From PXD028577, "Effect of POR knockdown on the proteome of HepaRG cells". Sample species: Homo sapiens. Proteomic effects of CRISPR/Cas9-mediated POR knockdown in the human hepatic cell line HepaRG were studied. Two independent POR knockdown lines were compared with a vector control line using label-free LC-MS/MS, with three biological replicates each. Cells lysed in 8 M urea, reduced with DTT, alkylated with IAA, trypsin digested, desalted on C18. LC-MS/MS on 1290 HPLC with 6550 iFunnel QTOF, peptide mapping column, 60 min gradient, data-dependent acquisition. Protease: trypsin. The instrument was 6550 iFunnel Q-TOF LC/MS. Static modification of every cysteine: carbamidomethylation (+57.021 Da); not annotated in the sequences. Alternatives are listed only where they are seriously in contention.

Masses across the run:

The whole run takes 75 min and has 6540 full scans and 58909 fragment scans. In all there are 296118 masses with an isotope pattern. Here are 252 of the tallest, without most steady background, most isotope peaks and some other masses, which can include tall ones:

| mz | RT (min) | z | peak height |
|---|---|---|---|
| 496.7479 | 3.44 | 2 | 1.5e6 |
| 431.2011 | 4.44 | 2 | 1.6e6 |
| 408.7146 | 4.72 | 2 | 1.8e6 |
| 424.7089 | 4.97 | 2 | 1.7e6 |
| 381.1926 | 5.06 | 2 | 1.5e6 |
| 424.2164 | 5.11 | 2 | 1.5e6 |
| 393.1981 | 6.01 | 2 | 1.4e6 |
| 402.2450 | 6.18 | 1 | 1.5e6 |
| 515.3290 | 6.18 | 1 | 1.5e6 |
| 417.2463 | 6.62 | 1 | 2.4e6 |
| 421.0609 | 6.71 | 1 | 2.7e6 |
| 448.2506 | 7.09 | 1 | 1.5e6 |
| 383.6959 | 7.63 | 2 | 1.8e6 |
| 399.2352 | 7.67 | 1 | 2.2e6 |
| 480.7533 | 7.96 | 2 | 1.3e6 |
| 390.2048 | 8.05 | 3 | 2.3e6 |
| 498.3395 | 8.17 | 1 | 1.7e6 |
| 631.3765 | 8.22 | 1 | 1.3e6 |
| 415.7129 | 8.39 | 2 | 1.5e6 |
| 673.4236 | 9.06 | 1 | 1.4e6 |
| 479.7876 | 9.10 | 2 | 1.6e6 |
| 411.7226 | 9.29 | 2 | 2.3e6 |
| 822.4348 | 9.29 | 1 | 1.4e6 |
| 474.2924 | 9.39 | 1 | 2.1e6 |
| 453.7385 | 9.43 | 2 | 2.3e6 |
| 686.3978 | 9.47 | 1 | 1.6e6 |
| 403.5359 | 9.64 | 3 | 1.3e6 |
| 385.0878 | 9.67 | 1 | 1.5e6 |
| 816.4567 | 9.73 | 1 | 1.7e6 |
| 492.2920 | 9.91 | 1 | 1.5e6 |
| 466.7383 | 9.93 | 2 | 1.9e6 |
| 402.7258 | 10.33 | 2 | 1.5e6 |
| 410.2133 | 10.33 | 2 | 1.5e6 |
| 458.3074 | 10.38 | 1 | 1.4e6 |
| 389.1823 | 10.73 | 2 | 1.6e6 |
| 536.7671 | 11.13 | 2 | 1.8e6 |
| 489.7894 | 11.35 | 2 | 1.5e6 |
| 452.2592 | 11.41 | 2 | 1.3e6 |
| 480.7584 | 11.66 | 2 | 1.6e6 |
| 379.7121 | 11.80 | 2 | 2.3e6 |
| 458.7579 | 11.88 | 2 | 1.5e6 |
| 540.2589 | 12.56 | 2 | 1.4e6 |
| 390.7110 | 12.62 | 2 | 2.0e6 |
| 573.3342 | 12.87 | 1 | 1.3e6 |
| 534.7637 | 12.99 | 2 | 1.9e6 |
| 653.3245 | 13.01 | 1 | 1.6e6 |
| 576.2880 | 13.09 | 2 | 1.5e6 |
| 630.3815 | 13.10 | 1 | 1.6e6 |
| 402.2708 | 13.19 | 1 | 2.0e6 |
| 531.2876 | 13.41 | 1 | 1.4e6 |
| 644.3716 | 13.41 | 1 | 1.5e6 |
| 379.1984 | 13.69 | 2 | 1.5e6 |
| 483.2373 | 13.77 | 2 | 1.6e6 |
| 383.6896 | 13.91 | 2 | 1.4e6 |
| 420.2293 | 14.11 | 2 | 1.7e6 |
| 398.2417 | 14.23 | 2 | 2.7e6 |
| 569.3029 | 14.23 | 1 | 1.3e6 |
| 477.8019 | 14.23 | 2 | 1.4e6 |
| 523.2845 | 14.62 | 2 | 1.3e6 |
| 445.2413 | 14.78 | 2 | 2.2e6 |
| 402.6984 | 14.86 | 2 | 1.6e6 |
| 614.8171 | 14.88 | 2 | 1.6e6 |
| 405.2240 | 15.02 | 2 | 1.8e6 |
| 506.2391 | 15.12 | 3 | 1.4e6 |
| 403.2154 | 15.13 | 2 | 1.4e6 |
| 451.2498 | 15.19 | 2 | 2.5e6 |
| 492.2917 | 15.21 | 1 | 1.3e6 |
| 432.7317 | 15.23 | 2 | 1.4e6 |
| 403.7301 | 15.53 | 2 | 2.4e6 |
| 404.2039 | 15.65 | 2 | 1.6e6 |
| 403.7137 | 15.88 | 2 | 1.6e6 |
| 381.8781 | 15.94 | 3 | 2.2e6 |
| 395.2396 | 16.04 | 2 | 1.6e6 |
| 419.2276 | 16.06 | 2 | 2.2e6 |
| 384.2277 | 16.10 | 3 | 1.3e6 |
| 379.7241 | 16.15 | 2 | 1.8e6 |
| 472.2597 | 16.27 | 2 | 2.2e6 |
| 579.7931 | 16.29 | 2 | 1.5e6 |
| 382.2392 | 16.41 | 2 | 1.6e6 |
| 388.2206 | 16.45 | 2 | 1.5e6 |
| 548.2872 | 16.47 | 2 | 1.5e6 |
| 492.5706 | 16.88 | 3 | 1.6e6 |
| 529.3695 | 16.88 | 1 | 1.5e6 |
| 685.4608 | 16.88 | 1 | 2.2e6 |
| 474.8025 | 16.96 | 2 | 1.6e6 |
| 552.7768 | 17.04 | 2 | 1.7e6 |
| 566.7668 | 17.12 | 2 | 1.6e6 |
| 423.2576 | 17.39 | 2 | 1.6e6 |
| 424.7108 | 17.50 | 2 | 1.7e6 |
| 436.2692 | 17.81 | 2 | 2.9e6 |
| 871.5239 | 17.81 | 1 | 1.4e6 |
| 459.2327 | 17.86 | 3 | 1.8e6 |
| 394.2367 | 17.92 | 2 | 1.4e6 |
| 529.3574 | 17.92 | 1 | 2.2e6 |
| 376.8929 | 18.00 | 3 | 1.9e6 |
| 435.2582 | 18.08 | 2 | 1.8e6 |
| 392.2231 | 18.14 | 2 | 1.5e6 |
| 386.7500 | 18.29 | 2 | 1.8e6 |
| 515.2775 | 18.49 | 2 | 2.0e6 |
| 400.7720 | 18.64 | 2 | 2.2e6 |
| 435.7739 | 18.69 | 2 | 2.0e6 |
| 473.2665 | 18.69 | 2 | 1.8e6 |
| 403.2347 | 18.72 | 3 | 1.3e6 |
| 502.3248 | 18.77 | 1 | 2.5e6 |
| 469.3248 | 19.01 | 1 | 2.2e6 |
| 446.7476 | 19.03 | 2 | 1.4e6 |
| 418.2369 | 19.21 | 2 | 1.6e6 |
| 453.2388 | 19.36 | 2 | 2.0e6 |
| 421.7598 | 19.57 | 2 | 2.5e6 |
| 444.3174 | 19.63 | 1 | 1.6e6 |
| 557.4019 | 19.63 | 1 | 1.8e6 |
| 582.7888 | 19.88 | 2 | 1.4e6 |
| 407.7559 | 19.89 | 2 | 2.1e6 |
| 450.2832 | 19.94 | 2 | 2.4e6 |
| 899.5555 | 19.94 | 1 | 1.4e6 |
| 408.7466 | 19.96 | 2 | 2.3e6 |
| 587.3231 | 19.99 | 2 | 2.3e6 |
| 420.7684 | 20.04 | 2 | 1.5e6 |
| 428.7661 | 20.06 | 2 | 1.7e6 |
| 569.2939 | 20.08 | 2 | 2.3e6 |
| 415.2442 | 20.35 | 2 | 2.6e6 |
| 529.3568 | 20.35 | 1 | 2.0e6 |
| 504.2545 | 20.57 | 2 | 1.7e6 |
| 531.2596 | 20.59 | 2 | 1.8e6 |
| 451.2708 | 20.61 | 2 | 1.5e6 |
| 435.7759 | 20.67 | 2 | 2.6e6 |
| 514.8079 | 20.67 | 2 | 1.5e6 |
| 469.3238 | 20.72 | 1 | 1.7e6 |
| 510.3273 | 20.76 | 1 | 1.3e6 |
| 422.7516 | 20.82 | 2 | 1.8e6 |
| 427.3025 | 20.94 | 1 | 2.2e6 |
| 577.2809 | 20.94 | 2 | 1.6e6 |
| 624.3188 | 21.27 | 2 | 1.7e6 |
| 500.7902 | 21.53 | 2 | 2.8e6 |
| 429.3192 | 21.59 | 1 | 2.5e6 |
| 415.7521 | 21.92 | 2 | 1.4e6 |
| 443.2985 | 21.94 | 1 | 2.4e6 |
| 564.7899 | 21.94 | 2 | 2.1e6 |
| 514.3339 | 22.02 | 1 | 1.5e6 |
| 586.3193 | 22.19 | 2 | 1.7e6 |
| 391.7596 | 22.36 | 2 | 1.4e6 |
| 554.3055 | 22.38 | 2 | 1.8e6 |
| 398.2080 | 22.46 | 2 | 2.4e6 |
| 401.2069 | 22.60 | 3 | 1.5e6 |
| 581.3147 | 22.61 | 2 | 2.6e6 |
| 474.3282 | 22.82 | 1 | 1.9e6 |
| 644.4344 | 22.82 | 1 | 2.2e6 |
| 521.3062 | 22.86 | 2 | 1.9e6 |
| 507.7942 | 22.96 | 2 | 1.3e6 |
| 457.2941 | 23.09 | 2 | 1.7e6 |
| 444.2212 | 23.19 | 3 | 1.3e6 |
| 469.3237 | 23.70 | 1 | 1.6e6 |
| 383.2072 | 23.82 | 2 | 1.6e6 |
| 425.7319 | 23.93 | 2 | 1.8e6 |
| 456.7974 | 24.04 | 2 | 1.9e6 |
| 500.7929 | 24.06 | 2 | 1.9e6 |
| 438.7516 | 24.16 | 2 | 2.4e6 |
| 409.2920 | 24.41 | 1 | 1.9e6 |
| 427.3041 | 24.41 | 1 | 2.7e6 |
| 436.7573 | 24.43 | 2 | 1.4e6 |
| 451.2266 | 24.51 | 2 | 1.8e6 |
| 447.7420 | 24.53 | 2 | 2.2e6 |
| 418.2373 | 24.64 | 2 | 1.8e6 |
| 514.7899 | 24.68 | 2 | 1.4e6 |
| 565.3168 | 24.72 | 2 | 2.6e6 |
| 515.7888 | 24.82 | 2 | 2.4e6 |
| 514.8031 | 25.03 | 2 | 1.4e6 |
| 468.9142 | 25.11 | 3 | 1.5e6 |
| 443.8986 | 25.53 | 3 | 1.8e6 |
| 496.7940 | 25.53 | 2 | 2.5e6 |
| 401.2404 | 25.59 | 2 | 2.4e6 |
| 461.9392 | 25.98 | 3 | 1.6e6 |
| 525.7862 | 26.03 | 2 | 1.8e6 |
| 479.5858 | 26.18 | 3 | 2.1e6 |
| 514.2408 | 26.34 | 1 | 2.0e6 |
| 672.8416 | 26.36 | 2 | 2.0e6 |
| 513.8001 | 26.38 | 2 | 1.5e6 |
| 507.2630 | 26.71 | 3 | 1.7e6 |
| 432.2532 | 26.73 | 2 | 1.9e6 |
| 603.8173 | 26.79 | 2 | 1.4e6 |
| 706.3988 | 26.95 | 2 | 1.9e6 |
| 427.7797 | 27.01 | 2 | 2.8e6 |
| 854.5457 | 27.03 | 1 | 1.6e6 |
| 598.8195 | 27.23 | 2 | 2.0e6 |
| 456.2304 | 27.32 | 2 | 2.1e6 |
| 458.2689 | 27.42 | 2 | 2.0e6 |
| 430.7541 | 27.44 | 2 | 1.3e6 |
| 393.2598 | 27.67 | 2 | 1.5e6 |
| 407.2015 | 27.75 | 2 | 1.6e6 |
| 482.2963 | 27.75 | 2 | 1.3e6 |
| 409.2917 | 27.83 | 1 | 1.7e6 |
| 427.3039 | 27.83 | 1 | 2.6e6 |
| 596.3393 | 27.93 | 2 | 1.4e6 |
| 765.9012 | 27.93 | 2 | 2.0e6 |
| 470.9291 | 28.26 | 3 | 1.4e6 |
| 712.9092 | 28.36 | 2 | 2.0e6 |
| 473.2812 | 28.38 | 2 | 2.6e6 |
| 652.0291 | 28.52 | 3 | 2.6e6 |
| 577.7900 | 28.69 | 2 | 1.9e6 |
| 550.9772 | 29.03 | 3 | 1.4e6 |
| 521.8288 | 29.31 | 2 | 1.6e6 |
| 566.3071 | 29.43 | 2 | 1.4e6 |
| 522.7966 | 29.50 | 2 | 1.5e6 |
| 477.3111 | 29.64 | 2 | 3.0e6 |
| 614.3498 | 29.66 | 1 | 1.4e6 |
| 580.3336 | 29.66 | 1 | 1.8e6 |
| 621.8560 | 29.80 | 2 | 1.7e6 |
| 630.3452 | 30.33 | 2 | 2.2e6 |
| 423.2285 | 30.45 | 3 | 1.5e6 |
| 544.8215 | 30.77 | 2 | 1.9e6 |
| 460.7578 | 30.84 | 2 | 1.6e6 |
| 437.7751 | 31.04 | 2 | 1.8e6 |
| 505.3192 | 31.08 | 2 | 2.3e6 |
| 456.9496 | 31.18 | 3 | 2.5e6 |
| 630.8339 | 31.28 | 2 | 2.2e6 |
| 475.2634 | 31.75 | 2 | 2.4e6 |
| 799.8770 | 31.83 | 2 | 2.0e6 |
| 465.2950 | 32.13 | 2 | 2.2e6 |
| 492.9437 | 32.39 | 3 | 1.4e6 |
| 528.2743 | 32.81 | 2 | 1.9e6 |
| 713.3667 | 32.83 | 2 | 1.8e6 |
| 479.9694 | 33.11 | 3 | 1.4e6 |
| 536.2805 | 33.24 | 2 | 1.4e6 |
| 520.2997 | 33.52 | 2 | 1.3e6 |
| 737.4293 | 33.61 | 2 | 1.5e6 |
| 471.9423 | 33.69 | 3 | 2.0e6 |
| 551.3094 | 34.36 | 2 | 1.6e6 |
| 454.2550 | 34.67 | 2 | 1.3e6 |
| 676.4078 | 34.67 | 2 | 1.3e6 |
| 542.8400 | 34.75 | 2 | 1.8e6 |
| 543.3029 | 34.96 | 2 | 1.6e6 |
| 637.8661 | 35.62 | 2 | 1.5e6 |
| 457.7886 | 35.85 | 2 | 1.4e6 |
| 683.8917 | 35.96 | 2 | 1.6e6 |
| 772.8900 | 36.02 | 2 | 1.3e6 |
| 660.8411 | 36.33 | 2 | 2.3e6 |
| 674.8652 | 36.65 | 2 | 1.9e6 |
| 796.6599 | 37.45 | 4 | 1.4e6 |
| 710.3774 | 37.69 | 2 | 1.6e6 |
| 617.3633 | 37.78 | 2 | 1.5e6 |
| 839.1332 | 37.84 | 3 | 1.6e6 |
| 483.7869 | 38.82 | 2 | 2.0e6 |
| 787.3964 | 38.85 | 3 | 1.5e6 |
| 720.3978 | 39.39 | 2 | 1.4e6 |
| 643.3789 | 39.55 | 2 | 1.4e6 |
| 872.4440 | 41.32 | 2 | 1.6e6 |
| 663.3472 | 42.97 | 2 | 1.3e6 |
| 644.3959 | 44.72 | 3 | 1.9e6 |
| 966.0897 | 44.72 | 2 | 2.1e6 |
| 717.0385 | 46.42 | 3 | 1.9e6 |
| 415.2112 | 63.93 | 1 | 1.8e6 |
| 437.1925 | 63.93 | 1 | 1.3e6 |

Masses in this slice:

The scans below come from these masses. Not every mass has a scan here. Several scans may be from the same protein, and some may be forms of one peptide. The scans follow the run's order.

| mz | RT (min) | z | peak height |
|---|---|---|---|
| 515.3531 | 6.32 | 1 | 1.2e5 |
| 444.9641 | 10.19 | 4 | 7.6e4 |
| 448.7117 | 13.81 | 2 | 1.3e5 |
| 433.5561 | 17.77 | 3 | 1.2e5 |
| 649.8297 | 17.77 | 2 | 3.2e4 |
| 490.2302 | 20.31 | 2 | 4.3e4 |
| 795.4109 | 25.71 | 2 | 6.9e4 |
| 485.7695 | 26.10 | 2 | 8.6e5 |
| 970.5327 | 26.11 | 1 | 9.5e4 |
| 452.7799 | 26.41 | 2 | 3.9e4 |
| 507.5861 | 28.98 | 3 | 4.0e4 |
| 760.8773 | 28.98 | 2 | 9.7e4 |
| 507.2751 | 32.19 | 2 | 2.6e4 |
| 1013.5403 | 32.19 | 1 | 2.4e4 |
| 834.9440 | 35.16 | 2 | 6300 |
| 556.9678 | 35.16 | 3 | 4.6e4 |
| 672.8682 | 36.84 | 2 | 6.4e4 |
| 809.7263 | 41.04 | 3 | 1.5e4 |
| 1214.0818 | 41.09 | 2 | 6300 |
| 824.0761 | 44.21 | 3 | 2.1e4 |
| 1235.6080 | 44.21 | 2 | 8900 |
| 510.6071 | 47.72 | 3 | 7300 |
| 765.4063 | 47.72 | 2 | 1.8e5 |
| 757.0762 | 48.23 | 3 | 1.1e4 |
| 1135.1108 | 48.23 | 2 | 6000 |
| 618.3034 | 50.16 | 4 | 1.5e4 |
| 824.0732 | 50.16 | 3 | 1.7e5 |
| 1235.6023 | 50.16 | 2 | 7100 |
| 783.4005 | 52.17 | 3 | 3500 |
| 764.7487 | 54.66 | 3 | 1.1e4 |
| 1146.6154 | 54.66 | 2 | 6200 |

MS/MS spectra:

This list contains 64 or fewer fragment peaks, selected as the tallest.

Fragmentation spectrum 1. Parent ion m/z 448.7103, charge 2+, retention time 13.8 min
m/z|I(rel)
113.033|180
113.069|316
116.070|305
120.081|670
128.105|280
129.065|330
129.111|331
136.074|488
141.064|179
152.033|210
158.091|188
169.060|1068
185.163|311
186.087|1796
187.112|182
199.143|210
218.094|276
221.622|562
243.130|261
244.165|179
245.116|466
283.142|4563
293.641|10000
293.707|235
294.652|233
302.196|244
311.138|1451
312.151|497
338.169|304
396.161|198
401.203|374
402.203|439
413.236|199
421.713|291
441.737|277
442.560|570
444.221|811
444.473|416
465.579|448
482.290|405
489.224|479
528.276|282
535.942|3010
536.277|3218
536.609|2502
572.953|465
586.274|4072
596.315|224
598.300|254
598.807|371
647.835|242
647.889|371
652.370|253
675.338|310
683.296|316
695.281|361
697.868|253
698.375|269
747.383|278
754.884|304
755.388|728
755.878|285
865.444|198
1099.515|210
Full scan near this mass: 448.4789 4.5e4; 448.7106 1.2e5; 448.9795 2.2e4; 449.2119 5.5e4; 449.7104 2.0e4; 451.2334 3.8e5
Call: FYPPGCR
Match confidence: 40%
Could also be: other (prob. 60%)
Ion assignments: 120.081 Imm-F, 136.074 Imm-Y, 158.091 y1-17, 245.116 y4(2+), 283.142 a2, 293.641 y5(2+), 311.138 b2, 489.224 y4, 586.274 y5

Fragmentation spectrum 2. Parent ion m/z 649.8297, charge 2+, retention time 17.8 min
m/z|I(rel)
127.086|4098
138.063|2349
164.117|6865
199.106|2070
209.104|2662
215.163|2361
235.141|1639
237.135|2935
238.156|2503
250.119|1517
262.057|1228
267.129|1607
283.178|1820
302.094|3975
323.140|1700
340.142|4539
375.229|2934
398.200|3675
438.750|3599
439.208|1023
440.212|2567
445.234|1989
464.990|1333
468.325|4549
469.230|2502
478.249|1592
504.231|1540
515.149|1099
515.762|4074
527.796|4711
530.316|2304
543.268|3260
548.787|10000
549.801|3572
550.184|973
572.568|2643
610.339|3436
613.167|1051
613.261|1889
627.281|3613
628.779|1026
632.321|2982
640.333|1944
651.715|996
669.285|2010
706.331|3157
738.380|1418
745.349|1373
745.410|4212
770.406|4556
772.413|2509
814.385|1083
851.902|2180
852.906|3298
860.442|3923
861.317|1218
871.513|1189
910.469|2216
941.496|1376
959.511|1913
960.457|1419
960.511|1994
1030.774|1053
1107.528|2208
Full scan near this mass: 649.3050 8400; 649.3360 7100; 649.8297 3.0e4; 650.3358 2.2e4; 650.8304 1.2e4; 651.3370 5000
Call: MAHVDGELATVR
Match confidence: 90%
Ion assignments: 340.142 b3, 375.229 y3, 439.208 b4, 504.231 b10-18(2+), 548.787 y10(2+), 745.410 y7, 860.442 y8, 941.496 y9-18, 959.511 y9, 960.511 y9+i

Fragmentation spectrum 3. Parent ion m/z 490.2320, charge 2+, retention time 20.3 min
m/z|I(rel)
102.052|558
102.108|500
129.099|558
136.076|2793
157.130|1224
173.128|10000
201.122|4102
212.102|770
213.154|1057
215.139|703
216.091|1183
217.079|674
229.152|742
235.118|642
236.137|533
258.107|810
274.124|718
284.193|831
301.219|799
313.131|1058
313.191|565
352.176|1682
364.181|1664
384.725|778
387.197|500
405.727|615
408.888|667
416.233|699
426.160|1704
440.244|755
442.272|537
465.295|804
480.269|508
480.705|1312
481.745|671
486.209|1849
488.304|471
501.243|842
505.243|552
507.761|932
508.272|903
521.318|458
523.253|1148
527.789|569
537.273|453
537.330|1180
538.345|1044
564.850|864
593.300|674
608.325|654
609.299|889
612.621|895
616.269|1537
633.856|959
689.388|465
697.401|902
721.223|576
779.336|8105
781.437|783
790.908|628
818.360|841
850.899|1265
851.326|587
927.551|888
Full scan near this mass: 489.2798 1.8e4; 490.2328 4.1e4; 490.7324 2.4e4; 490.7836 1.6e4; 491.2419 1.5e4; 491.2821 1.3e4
Call: SIYDYYR
Match confidence: 80%
Could also be: other (prob. 20%)
Ion assignments: 136.076 Imm-Y, 173.128 a2, 201.122 b2, 364.181 b3, 501.243 y3, 616.269 y4, 779.336 y5

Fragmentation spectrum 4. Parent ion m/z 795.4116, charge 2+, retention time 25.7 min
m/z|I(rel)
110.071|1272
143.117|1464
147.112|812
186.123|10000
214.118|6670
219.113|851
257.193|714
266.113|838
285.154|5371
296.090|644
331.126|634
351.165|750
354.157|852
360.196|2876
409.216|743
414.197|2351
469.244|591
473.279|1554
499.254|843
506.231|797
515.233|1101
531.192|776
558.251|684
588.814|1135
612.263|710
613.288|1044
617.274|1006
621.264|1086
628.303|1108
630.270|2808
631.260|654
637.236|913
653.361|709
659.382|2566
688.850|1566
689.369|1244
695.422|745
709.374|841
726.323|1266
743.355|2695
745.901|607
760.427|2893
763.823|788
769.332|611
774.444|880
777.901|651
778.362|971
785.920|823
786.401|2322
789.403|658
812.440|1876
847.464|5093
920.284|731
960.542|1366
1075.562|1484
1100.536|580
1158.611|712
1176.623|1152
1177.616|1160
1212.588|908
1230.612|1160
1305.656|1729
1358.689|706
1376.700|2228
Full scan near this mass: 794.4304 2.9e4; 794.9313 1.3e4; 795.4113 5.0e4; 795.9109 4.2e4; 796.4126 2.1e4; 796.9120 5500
Call: NVAETDLSTSVLGQR
Match confidence: 99%
Ion assignments: 186.123 a2, 214.118 b2, 285.154 b3, 360.196 y3, 414.197 b4, 473.279 y4, 588.814 y11(2+), 612.263 b6-18, 630.270 b6, 659.382 y6, 688.850 y13(2+), 726.323 b7-17, 743.355 b7, 760.427 y7, 786.401 parent-18(2+), 847.464 y8, 960.542 y9, 1075.562 y10, 1158.611 y11-18, 1176.623 y11, 1177.616 y11+i, 1212.588 b12-18, 1230.612 b12, 1305.656 y12, 1358.689 y13-18, 1376.700 y13

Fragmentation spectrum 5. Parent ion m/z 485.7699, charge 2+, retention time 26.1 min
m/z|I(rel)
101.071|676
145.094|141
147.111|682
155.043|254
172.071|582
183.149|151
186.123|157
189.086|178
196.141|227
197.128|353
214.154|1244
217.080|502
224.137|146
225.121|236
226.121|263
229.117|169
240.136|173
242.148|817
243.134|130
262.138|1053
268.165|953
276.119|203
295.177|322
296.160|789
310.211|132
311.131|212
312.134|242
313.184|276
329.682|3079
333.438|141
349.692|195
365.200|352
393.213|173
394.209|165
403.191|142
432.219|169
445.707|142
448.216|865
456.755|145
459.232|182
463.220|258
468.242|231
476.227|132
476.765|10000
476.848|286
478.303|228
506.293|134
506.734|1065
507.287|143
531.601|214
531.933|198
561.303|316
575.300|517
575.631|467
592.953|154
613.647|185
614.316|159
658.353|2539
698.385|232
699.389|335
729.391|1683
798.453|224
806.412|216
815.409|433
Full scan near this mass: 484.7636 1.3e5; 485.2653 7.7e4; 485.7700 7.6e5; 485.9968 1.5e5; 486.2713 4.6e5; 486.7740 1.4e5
Call: QLAPIWDK
Match confidence: 99%
Ion assignments: 101.071 a1, 147.111 y1, 214.154 a2, 224.137 b2-18, 225.121 b2-17, 242.148 b2, 262.138 y2, 295.177 b3-18, 296.160 b3-17, 313.184 b3, 329.682 y5(2+), 365.200 y6(2+), 393.213 b4-17, 448.216 y3, 476.765 parent-18(2+), 506.293 b5-17, 561.303 y4, 658.353 y5, 729.391 y6, 806.412 b7-18

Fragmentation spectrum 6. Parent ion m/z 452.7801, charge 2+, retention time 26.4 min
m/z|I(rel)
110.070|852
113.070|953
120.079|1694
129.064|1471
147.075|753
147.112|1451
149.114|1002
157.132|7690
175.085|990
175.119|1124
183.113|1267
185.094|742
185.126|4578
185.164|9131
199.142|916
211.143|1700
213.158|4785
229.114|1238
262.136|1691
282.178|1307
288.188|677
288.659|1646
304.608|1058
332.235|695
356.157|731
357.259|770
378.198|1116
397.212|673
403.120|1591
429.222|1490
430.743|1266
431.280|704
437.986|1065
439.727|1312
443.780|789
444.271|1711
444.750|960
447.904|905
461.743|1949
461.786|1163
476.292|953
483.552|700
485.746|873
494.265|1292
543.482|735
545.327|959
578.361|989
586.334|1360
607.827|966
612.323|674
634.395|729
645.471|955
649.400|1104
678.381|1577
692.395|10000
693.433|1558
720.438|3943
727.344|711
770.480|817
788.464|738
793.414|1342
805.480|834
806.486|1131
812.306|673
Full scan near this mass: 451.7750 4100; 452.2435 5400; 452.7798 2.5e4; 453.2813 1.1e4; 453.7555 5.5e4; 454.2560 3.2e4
Call: no peptide assigned

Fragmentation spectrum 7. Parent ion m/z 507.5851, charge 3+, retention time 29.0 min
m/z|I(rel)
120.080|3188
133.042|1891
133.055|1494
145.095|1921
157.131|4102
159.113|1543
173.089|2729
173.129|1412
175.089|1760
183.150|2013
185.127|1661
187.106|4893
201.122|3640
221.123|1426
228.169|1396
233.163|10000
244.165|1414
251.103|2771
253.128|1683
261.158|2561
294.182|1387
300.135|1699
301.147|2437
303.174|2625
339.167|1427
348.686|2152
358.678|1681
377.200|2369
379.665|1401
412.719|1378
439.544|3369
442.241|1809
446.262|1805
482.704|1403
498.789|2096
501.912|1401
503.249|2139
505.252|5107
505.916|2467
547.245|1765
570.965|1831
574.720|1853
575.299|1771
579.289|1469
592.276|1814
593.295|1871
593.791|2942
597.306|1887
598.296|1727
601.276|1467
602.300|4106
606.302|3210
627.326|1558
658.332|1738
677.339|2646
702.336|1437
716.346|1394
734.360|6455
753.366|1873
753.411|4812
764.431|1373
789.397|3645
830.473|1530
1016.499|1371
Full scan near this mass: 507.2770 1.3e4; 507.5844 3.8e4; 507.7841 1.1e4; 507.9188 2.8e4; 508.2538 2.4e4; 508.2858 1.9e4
Call: VSMPICVGATAMQR
Match confidence: 99%
Ion assignments: 133.042 Imm-C(cam), 159.113 a2, 187.106 b2, 253.128 y4(2+), 300.135 b3-18, 301.147 internal GATA, 303.174 y2, 339.167 y6(2+), 358.678 y7-18(2+), 501.912 parent-17(3+), 505.252 y4, 593.295 y11-18(2+), 593.791 y11-17(2+), 598.296 internal PICVGA, 602.300 y11(2+), 606.302 y5, 677.339 y6, 702.336 y13-18(2+), 716.346 y7-18, 734.360 y7, 1016.499 b10

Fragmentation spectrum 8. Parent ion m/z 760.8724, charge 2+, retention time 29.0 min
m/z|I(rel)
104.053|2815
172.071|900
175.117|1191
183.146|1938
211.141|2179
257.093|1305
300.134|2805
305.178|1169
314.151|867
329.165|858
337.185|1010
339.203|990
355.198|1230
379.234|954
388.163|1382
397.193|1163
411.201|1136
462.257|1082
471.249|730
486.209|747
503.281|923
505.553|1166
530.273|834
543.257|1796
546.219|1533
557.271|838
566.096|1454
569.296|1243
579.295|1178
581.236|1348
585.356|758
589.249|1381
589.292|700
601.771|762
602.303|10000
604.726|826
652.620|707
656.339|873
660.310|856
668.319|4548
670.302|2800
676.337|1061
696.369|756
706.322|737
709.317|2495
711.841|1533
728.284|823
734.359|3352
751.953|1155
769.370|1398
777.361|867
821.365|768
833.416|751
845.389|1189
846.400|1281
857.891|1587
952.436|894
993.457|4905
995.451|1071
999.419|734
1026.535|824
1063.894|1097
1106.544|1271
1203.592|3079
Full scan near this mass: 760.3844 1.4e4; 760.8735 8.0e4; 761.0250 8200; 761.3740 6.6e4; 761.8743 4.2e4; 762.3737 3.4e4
Call: VSMPICVGATAMQR
Match confidence: 90%
Ion assignments: 104.053 Imm-M, 175.117 y1, 300.134 b3-18, 388.163 internal CVGA, 397.193 b4-18, 602.303 y11(2+), 660.310 y6-17, 670.302 b6-18, 734.359 y7, 769.370 b7-18, 833.416 y8, 993.457 y9, 1106.544 y10, 1203.592 y11

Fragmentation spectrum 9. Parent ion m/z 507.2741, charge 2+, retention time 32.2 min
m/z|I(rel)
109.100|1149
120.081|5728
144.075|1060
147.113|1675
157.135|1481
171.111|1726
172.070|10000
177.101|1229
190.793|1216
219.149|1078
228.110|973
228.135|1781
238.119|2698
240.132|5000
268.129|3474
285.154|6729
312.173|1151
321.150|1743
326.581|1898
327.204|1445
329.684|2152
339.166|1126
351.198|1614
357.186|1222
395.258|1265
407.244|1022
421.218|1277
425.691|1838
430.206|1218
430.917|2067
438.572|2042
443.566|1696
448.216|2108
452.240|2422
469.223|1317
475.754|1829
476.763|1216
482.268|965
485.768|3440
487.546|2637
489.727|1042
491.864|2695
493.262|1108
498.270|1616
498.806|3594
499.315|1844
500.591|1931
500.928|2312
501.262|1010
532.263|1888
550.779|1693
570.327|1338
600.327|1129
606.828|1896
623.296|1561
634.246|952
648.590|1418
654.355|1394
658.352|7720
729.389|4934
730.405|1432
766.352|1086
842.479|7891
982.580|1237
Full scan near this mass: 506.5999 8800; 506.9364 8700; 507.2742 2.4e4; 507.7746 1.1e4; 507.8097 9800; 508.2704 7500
Compared with scan 5, the neutral mass is about 43.01 Da heavier. Shared peaks include scan 5's y1, y3, y5, y5(2+) and y6. Shifted by that mass: that scan's b2 to 285.154.
Call: [+43.0058]-QLAPIWDK
Match confidence: 85%
Could also be: other (prob. 15%)
Ion assignments: 144.075 a1, 147.113 y1, 172.070 b1, 268.129 b2-17, 285.154 b2, 329.684 y5(2+), 339.166 b3-17, 430.206 y3-18, 448.216 y3, 498.270 parent-18(2+), 658.352 y5, 729.389 y6, 842.479 y7

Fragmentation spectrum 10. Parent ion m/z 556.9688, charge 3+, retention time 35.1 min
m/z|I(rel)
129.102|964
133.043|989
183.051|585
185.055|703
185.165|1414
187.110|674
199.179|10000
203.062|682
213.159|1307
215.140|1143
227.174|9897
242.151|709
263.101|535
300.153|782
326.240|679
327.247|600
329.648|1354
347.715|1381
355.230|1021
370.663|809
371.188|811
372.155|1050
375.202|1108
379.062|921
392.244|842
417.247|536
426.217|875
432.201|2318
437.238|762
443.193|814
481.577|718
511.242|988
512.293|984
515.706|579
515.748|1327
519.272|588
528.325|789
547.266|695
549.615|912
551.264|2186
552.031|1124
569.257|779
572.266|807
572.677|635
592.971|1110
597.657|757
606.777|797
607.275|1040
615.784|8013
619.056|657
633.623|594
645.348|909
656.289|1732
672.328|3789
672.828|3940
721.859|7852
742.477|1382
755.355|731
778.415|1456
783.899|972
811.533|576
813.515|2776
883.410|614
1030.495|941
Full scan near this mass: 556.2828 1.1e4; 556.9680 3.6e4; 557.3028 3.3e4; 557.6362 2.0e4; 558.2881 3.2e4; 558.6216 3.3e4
Call: LLVLEAFQVSHPCR
Match confidence: 99%
Ion assignments: 133.043 Imm-C(cam), 185.165 internal LV-28, 199.179 a2, 213.159 internal LV, 227.174 b2, 326.240 b3, 375.202 internal FQV, 432.201 y3, 481.577 y12(3+), 515.748 y8(2+), 519.272 y13(3+), 551.264 y9(2+), 569.257 y4, 606.777 y10-18(2+), 607.275 y10-17(2+), 615.784 y10(2+), 656.289 y5, 672.328 y11(2+), 672.828 y11(2+)+i, 721.859 y12(2+), 755.355 y6, 883.410 y7, 1030.495 y8

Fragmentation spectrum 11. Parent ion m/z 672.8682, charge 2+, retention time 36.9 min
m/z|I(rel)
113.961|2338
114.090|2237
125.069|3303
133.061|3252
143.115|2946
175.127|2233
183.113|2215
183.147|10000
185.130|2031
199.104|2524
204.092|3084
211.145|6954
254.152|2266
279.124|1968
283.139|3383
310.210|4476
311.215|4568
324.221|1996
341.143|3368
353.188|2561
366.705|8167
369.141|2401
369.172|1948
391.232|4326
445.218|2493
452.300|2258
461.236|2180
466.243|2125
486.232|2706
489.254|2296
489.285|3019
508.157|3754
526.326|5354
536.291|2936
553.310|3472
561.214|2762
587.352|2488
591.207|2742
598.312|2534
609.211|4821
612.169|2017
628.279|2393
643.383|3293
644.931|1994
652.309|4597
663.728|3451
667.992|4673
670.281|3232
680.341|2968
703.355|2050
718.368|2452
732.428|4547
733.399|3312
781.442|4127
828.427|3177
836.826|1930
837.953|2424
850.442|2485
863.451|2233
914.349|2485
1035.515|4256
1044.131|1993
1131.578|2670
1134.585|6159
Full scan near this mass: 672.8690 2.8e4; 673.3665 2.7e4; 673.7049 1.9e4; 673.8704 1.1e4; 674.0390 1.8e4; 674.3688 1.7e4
Call: PIVWGLAFQGEK
Match confidence: 50%
Could also be: other (prob. 50%)
Ion assignments: 183.147 a2, 211.145 b2, 310.210 b3, 461.236 y4, 553.310 b5, 1035.515 y9, 1134.585 y10

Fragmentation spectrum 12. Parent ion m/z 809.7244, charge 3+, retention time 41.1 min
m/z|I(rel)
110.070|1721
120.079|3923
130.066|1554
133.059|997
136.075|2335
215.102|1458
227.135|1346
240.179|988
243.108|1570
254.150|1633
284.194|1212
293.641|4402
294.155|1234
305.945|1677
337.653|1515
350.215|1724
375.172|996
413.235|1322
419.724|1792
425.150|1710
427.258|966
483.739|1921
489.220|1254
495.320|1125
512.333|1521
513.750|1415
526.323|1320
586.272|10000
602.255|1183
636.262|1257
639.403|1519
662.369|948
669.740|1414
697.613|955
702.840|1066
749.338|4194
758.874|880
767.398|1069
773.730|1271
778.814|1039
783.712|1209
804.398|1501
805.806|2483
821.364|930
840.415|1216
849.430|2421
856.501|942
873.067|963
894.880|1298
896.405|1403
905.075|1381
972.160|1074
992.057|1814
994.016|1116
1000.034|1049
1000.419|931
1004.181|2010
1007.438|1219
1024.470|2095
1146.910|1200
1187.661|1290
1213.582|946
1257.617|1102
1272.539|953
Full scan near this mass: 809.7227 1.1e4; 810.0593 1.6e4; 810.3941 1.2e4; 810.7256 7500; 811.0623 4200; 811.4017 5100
Call: VALLELGCGTGANFQFYPPGCR
Match confidence: 90%
Ion assignments: 120.079 Imm-F, 136.075 Imm-Y, 243.108 internal GAN, 284.194 b3, 293.641 y5(2+), 375.172 y6(2+), 413.235 internal LELG, 489.220 y4, 526.323 b5, 586.272 y5, 639.403 b6, 749.338 y6, 894.880 y16(2+), 896.405 y7, 1007.438 y8-17, 1024.470 y8

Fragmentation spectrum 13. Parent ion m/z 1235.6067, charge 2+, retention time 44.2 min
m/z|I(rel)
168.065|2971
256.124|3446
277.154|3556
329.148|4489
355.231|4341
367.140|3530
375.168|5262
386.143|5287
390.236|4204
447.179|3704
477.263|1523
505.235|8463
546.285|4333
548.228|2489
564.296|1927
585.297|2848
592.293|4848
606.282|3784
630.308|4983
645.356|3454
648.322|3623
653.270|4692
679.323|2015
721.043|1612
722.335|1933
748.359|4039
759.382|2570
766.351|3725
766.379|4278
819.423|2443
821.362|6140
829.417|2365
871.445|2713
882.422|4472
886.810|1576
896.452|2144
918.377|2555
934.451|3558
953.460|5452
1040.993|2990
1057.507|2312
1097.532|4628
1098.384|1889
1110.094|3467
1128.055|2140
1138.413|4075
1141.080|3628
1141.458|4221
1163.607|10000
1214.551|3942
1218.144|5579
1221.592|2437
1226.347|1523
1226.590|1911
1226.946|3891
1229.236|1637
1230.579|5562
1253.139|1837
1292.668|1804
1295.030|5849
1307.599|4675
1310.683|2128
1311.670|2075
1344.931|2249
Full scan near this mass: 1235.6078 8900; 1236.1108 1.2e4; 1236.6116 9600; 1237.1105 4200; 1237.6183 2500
Call: YILSDSSPAPEFPLAYLTSENR
Match confidence: 99%
Ion assignments: 277.154 b2, 390.236 b3, 477.263 b4, 505.235 y4, 564.296 a5, 592.293 b5, 606.282 y5, 679.323 b6, 748.359 b7-18, 766.351 b7, 882.422 y7, 896.452 y16(2+), 934.451 b9, 953.460 y8, 1040.993 y19(2+), 1097.532 y20(2+), 1163.607 y10, 1226.590 parent-18(2+), 1292.668 y11-18, 1307.599 b12, 1310.683 y11

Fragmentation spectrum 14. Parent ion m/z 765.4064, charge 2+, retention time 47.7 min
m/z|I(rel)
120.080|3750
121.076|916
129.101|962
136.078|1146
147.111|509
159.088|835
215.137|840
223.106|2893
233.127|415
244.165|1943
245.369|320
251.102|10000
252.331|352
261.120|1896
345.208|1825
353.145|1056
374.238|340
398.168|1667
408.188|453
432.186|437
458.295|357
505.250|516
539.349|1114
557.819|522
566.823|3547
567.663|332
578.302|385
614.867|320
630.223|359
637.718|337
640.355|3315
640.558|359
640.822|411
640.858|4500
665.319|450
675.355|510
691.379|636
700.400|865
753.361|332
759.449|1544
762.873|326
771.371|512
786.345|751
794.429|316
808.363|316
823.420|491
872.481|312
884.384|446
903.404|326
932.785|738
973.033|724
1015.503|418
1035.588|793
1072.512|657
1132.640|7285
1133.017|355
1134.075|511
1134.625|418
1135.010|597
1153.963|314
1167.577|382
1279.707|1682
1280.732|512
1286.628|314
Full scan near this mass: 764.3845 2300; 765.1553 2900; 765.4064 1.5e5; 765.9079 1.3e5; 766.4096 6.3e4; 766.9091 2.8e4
Call: SYFPYLMAVLTPK
Match confidence: 99%
Ion assignments: 120.080 Imm-F, 129.101 y1-18, 136.078 Imm-Y, 147.111 y1, 215.137 internal LT, 223.106 a2, 233.127 internal PY-28, 244.165 y2, 251.102 b2, 261.120 internal PY, 345.208 y3, 398.168 b3, 408.188 internal YFP, 458.295 y4, 539.349 y5-18, 557.819 y10-18(2+), 566.823 y10(2+), 640.355 y11(2+), 640.858 y11(2+)+i, 675.355 internal PYLMAV, 753.361 b6-18, 759.449 y7, 771.371 b6, 1035.588 y9, 1072.512 b9, 1132.640 y10, 1167.577 b10-18, 1279.707 y11, 1286.628 b11

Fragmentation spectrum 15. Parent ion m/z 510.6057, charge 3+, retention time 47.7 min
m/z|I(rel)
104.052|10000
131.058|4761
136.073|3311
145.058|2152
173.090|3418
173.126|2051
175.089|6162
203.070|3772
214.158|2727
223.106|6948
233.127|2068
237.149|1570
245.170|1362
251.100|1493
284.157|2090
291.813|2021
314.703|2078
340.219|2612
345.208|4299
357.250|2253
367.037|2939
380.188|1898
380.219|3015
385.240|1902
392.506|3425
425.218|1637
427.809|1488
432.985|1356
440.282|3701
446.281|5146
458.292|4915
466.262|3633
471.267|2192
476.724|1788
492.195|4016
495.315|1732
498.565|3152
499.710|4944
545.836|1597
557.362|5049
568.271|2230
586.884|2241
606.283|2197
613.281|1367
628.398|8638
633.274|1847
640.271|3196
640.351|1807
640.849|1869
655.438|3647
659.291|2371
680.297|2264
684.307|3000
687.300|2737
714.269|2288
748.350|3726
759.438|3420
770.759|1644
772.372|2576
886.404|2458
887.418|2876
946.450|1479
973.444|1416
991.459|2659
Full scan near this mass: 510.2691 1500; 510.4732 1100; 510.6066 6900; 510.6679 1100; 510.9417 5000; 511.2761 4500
The same neutral mass as scan 14, in a different charge state and at about the same time. Shared peaks include scan 14's b2, y3, y4, y7 and y11(2+).
Call: SYFPYLMAVLTPK
Match confidence: 99%
Ion assignments: 104.052 Imm-M, 136.073 Imm-Y, 223.106 a2, 251.100 b2, 314.703 y6(2+), 345.208 y3, 380.219 y7(2+), 385.240 internal AVLT, 440.282 y4-18, 458.292 y4, 557.362 y5, 628.398 y6, 640.271 b5-18, 640.351 y11(2+), 640.849 y11(2+)+i, 759.438 y7, 973.444 b8

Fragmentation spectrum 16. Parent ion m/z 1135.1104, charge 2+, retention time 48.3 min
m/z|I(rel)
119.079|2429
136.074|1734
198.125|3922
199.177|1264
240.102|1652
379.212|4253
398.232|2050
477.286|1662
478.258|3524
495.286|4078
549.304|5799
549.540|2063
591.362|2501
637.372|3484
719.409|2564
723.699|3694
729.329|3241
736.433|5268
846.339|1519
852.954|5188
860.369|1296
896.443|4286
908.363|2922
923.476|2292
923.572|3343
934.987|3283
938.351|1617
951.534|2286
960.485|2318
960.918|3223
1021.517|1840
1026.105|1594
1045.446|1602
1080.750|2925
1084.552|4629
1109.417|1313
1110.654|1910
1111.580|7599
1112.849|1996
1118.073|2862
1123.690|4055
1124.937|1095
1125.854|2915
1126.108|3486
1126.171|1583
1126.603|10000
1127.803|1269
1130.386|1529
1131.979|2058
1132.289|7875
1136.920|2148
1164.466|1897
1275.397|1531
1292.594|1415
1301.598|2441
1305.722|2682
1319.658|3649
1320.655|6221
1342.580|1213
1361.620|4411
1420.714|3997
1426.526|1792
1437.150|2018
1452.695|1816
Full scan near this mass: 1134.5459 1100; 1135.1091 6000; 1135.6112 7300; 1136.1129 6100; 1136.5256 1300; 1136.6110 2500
Call: QPIGVAAVITPWNFPSAMITR
Match confidence: 90%
Ion assignments: 198.125 a2, 477.286 b5-18, 478.258 b5-17, 495.286 b5, 549.304 b6-17, 637.372 b7, 719.409 b8-17, 736.433 b8, 1126.108 parent-18(2+), 1126.603 parent-17(2+), 1319.658 y11, 1420.714 y12

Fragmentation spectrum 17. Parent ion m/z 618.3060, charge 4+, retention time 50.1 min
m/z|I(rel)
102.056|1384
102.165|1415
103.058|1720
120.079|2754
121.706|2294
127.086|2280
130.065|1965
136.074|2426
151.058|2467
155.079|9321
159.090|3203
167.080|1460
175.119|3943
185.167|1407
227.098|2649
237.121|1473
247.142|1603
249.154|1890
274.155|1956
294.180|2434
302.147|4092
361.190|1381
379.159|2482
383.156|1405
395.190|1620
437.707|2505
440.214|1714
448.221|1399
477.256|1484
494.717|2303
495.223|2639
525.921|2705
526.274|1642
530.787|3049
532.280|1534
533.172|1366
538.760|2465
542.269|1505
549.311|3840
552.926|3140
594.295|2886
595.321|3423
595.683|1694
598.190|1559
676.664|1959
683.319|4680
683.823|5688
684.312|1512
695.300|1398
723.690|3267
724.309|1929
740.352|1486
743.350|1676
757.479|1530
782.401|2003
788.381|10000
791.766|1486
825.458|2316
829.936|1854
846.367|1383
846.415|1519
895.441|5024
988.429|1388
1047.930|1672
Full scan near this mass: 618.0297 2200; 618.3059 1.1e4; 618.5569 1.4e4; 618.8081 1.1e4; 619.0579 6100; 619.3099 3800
Call: GPFPPVWNPITYLDHNNFWR
Match confidence: 90%
Ion assignments: 120.079 Imm-F, 127.086 a2, 136.074 Imm-Y, 155.079 b2, 159.090 Imm-W, 175.119 y1, 274.155 a3, 294.180 internal PPV, 302.147 b3, 361.190 y2, 494.717 y7(2+), 495.223 y7(2+)+i, 525.921 y12(3+), 542.269 y8-18(2+), 594.295 internal PPVWN, 595.321 b6, 683.319 y10(2+), 683.823 y10(2+)+i, 723.690 y17(3+), 788.381 y12(2+), 895.441 b8, 988.429 y7

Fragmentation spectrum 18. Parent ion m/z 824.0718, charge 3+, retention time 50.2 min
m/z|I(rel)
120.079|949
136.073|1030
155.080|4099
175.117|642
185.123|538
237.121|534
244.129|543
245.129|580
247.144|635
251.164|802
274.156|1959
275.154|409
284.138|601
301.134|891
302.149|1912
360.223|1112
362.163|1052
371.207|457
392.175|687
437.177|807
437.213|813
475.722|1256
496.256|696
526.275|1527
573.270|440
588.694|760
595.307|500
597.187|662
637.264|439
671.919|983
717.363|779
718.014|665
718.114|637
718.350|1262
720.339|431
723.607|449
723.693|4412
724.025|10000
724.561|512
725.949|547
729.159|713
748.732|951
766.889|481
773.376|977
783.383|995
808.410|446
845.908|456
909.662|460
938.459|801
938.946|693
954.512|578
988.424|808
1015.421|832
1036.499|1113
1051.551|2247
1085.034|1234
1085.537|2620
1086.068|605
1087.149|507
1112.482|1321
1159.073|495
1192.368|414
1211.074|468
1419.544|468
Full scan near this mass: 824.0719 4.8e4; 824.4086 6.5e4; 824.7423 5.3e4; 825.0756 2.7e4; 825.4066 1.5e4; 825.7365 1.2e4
Same neutral mass as scan 17, in a different charge state and at about the same time. Recurring here: that scan's b2, b3, y1, y7 and y17(3+).
Call: GPFPPVWNPITYLDHNNFWR
Match confidence: 90%
Ion assignments: 120.079 Imm-F, 136.073 Imm-Y, 155.080 b2, 175.117 y1, 274.156 a3, 284.138 b3-18, 302.149 b3, 437.213 y6(2+), 496.256 b5, 723.693 y17(3+), 724.025 y17(3+)+i, 938.459 y14(2+), 988.424 y7, 1036.499 y16(2+), 1085.034 y17(2+), 1085.537 y17(2+)+i

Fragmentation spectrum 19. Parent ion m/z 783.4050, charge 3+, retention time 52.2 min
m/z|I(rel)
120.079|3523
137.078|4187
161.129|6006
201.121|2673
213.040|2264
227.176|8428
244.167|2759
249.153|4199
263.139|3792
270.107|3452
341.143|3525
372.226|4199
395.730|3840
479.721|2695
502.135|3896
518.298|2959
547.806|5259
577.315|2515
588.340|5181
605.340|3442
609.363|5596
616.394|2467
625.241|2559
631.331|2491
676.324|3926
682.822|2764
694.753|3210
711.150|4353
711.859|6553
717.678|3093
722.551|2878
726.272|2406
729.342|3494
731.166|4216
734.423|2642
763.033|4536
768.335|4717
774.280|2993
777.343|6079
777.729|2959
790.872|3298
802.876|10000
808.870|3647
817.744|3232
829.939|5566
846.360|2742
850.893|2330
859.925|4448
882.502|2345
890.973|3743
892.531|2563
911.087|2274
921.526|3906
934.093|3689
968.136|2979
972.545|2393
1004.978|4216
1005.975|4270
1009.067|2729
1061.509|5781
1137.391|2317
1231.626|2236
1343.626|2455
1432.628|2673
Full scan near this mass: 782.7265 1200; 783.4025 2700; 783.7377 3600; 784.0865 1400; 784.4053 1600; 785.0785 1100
Call: LLLYQLFNYLNHWNHFGR
Match confidence: 90%
Ion assignments: 120.079 Imm-F, 227.176 b2, 729.342 y11(2+), 777.729 parent-17(3+), 802.876 y12(2+), 850.893 y13-17(2+), 1004.978 y15(2+), 1061.509 y16(2+), 1343.626 y10

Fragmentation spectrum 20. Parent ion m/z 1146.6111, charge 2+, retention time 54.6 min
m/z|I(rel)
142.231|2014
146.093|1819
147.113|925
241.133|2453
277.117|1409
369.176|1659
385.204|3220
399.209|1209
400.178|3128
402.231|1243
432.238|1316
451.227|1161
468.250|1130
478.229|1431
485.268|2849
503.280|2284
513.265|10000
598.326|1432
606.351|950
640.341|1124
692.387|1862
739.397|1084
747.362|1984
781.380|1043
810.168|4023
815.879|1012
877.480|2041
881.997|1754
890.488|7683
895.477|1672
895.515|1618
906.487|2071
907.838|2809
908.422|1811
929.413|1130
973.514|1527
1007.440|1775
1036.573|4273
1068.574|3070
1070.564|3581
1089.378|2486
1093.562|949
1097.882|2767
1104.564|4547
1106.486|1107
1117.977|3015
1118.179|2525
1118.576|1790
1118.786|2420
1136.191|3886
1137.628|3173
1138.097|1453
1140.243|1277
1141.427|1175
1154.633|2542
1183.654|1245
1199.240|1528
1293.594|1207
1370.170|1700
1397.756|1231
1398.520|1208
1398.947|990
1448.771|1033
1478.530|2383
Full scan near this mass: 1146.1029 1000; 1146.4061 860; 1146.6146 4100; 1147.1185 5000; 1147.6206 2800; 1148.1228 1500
Call: QLDGVPATIDVLPEIVEAVEGK
Match confidence: 90%
Ion assignments: 147.113 y1, 369.176 internal DGVP, 385.204 internal LDGV, 432.238 y4, 485.268 y5-18, 503.280 y5, 513.265 b5, 877.480 b9-18, 890.488 y17(2+), 895.477 b9, 973.514 y9, 1070.564 y10, 1137.628 parent-18(2+), 1138.097 parent-17(2+), 1183.654 y11, 1397.756 y13, 1448.771 b14

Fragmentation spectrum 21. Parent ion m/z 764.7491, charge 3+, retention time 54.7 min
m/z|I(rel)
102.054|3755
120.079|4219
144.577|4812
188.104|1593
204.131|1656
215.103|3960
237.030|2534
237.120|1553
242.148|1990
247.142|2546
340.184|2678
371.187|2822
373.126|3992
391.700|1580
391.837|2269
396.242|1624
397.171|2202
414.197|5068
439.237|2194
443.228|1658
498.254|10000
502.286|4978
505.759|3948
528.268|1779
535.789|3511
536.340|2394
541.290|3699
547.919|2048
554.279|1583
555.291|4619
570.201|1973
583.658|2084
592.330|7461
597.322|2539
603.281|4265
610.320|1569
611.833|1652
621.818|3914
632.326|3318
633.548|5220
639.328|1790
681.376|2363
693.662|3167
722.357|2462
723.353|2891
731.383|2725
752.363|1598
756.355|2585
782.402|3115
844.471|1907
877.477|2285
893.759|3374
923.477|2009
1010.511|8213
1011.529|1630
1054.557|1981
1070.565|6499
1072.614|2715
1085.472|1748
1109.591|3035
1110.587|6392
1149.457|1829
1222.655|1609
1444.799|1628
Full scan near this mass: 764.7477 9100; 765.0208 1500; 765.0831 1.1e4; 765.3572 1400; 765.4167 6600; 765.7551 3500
Call: QLDGVPATIDVLPEIVEAVEGK
Match confidence: 98%
Ion assignments: 102.054 Imm-E, 204.131 y2, 242.148 b2, 340.184 internal LPE, 397.171 b4-17, 414.197 b4, 498.254 internal PATID, 535.789 y10(2+), 592.330 y11(2+), 597.322 internal PATIDV, 610.320 b6, 632.326 y6, 639.328 internal PEIVEA, 731.383 y7, 782.402 b8, 844.471 y8, 877.477 b9-18, 1010.511 b10, 1070.565 y10, 1109.591 b11, 1222.655 b12

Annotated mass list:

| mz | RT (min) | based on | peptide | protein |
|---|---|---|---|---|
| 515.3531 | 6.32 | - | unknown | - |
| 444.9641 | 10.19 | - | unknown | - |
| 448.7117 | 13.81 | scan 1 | FYPPGCR (only a guess) | TMT1B (or a close relative), if the peptide is right |
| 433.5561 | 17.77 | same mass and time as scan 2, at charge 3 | MAHVDGELATVR | HAO1 |
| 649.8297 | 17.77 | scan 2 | MAHVDGELATVR | HAO1 |
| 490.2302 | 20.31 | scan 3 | SIYDYYR (uncertain) | HAO1, if the peptide is right |
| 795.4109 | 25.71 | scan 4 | NVAETDLSTSVLGQR | HAO1 |
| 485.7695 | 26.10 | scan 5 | QLAPIWDK | P4HB |
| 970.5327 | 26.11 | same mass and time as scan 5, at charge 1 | QLAPIWDK | P4HB |
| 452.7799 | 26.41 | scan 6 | unknown | - |
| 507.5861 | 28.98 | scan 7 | VSMPICVGATAMQR | HAO1 |
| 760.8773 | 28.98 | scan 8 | VSMPICVGATAMQR | HAO1 |
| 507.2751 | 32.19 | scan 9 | [+43.0058]-QLAPIWDK | P4HB |
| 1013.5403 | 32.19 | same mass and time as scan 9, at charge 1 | [+43.0058]-QLAPIWDK | P4HB |
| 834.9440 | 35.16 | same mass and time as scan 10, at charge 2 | LLVLEAFQVSHPCR | GSTZ1 |
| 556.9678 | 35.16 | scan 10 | LLVLEAFQVSHPCR | GSTZ1 |
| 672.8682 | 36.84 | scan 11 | PIVWGLAFQGEK (only a guess) | HAO1, if the peptide is right |
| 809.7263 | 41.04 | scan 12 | VALLELGCGTGANFQFYPPGCR | TMT1B |
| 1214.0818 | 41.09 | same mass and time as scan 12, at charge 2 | VALLELGCGTGANFQFYPPGCR | TMT1B |
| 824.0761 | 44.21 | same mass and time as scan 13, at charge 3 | YILSDSSPAPEFPLAYLTSENR | CPT2 |
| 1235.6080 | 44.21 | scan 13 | YILSDSSPAPEFPLAYLTSENR | CPT2 |
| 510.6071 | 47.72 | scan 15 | SYFPYLMAVLTPK | TMT1B |
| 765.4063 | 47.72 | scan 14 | SYFPYLMAVLTPK | TMT1B |
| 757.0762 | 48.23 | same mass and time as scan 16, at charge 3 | QPIGVAAVITPWNFPSAMITR | ALDH5A1 |
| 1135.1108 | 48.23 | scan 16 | QPIGVAAVITPWNFPSAMITR | ALDH5A1 |
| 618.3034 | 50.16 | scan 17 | GPFPPVWNPITYLDHNNFWR | MAOB |
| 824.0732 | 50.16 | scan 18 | GPFPPVWNPITYLDHNNFWR | MAOB |
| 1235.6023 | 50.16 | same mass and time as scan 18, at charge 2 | GPFPPVWNPITYLDHNNFWR | MAOB |
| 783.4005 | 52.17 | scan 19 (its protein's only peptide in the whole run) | LLLYQLFNYLNHWNHFGR | FN3K (rests on one peptide) |
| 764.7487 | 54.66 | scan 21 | QLDGVPATIDVLPEIVEAVEGK | HAO1 |
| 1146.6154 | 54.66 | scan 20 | QLDGVPATIDVLPEIVEAVEGK | HAO1 |

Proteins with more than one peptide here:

- Scans 2, 4, 7, 8, 20 and 21: 4 peptides of 2-Hydroxyacid oxidase 1 (HAO1, Q9UJM8). These scans cover residues 56-96 and 264-285 of its 370 residues. Scans 3 and 11 may belong here too.
- Scans 12, 14 and 15: 2 peptides of Thiol S-methyltransferase TMT1B (TMT1B, Q6UX53). These scans cover residues 34-46 and 72-93 of its 244 residues. Scan 1 may belong here too.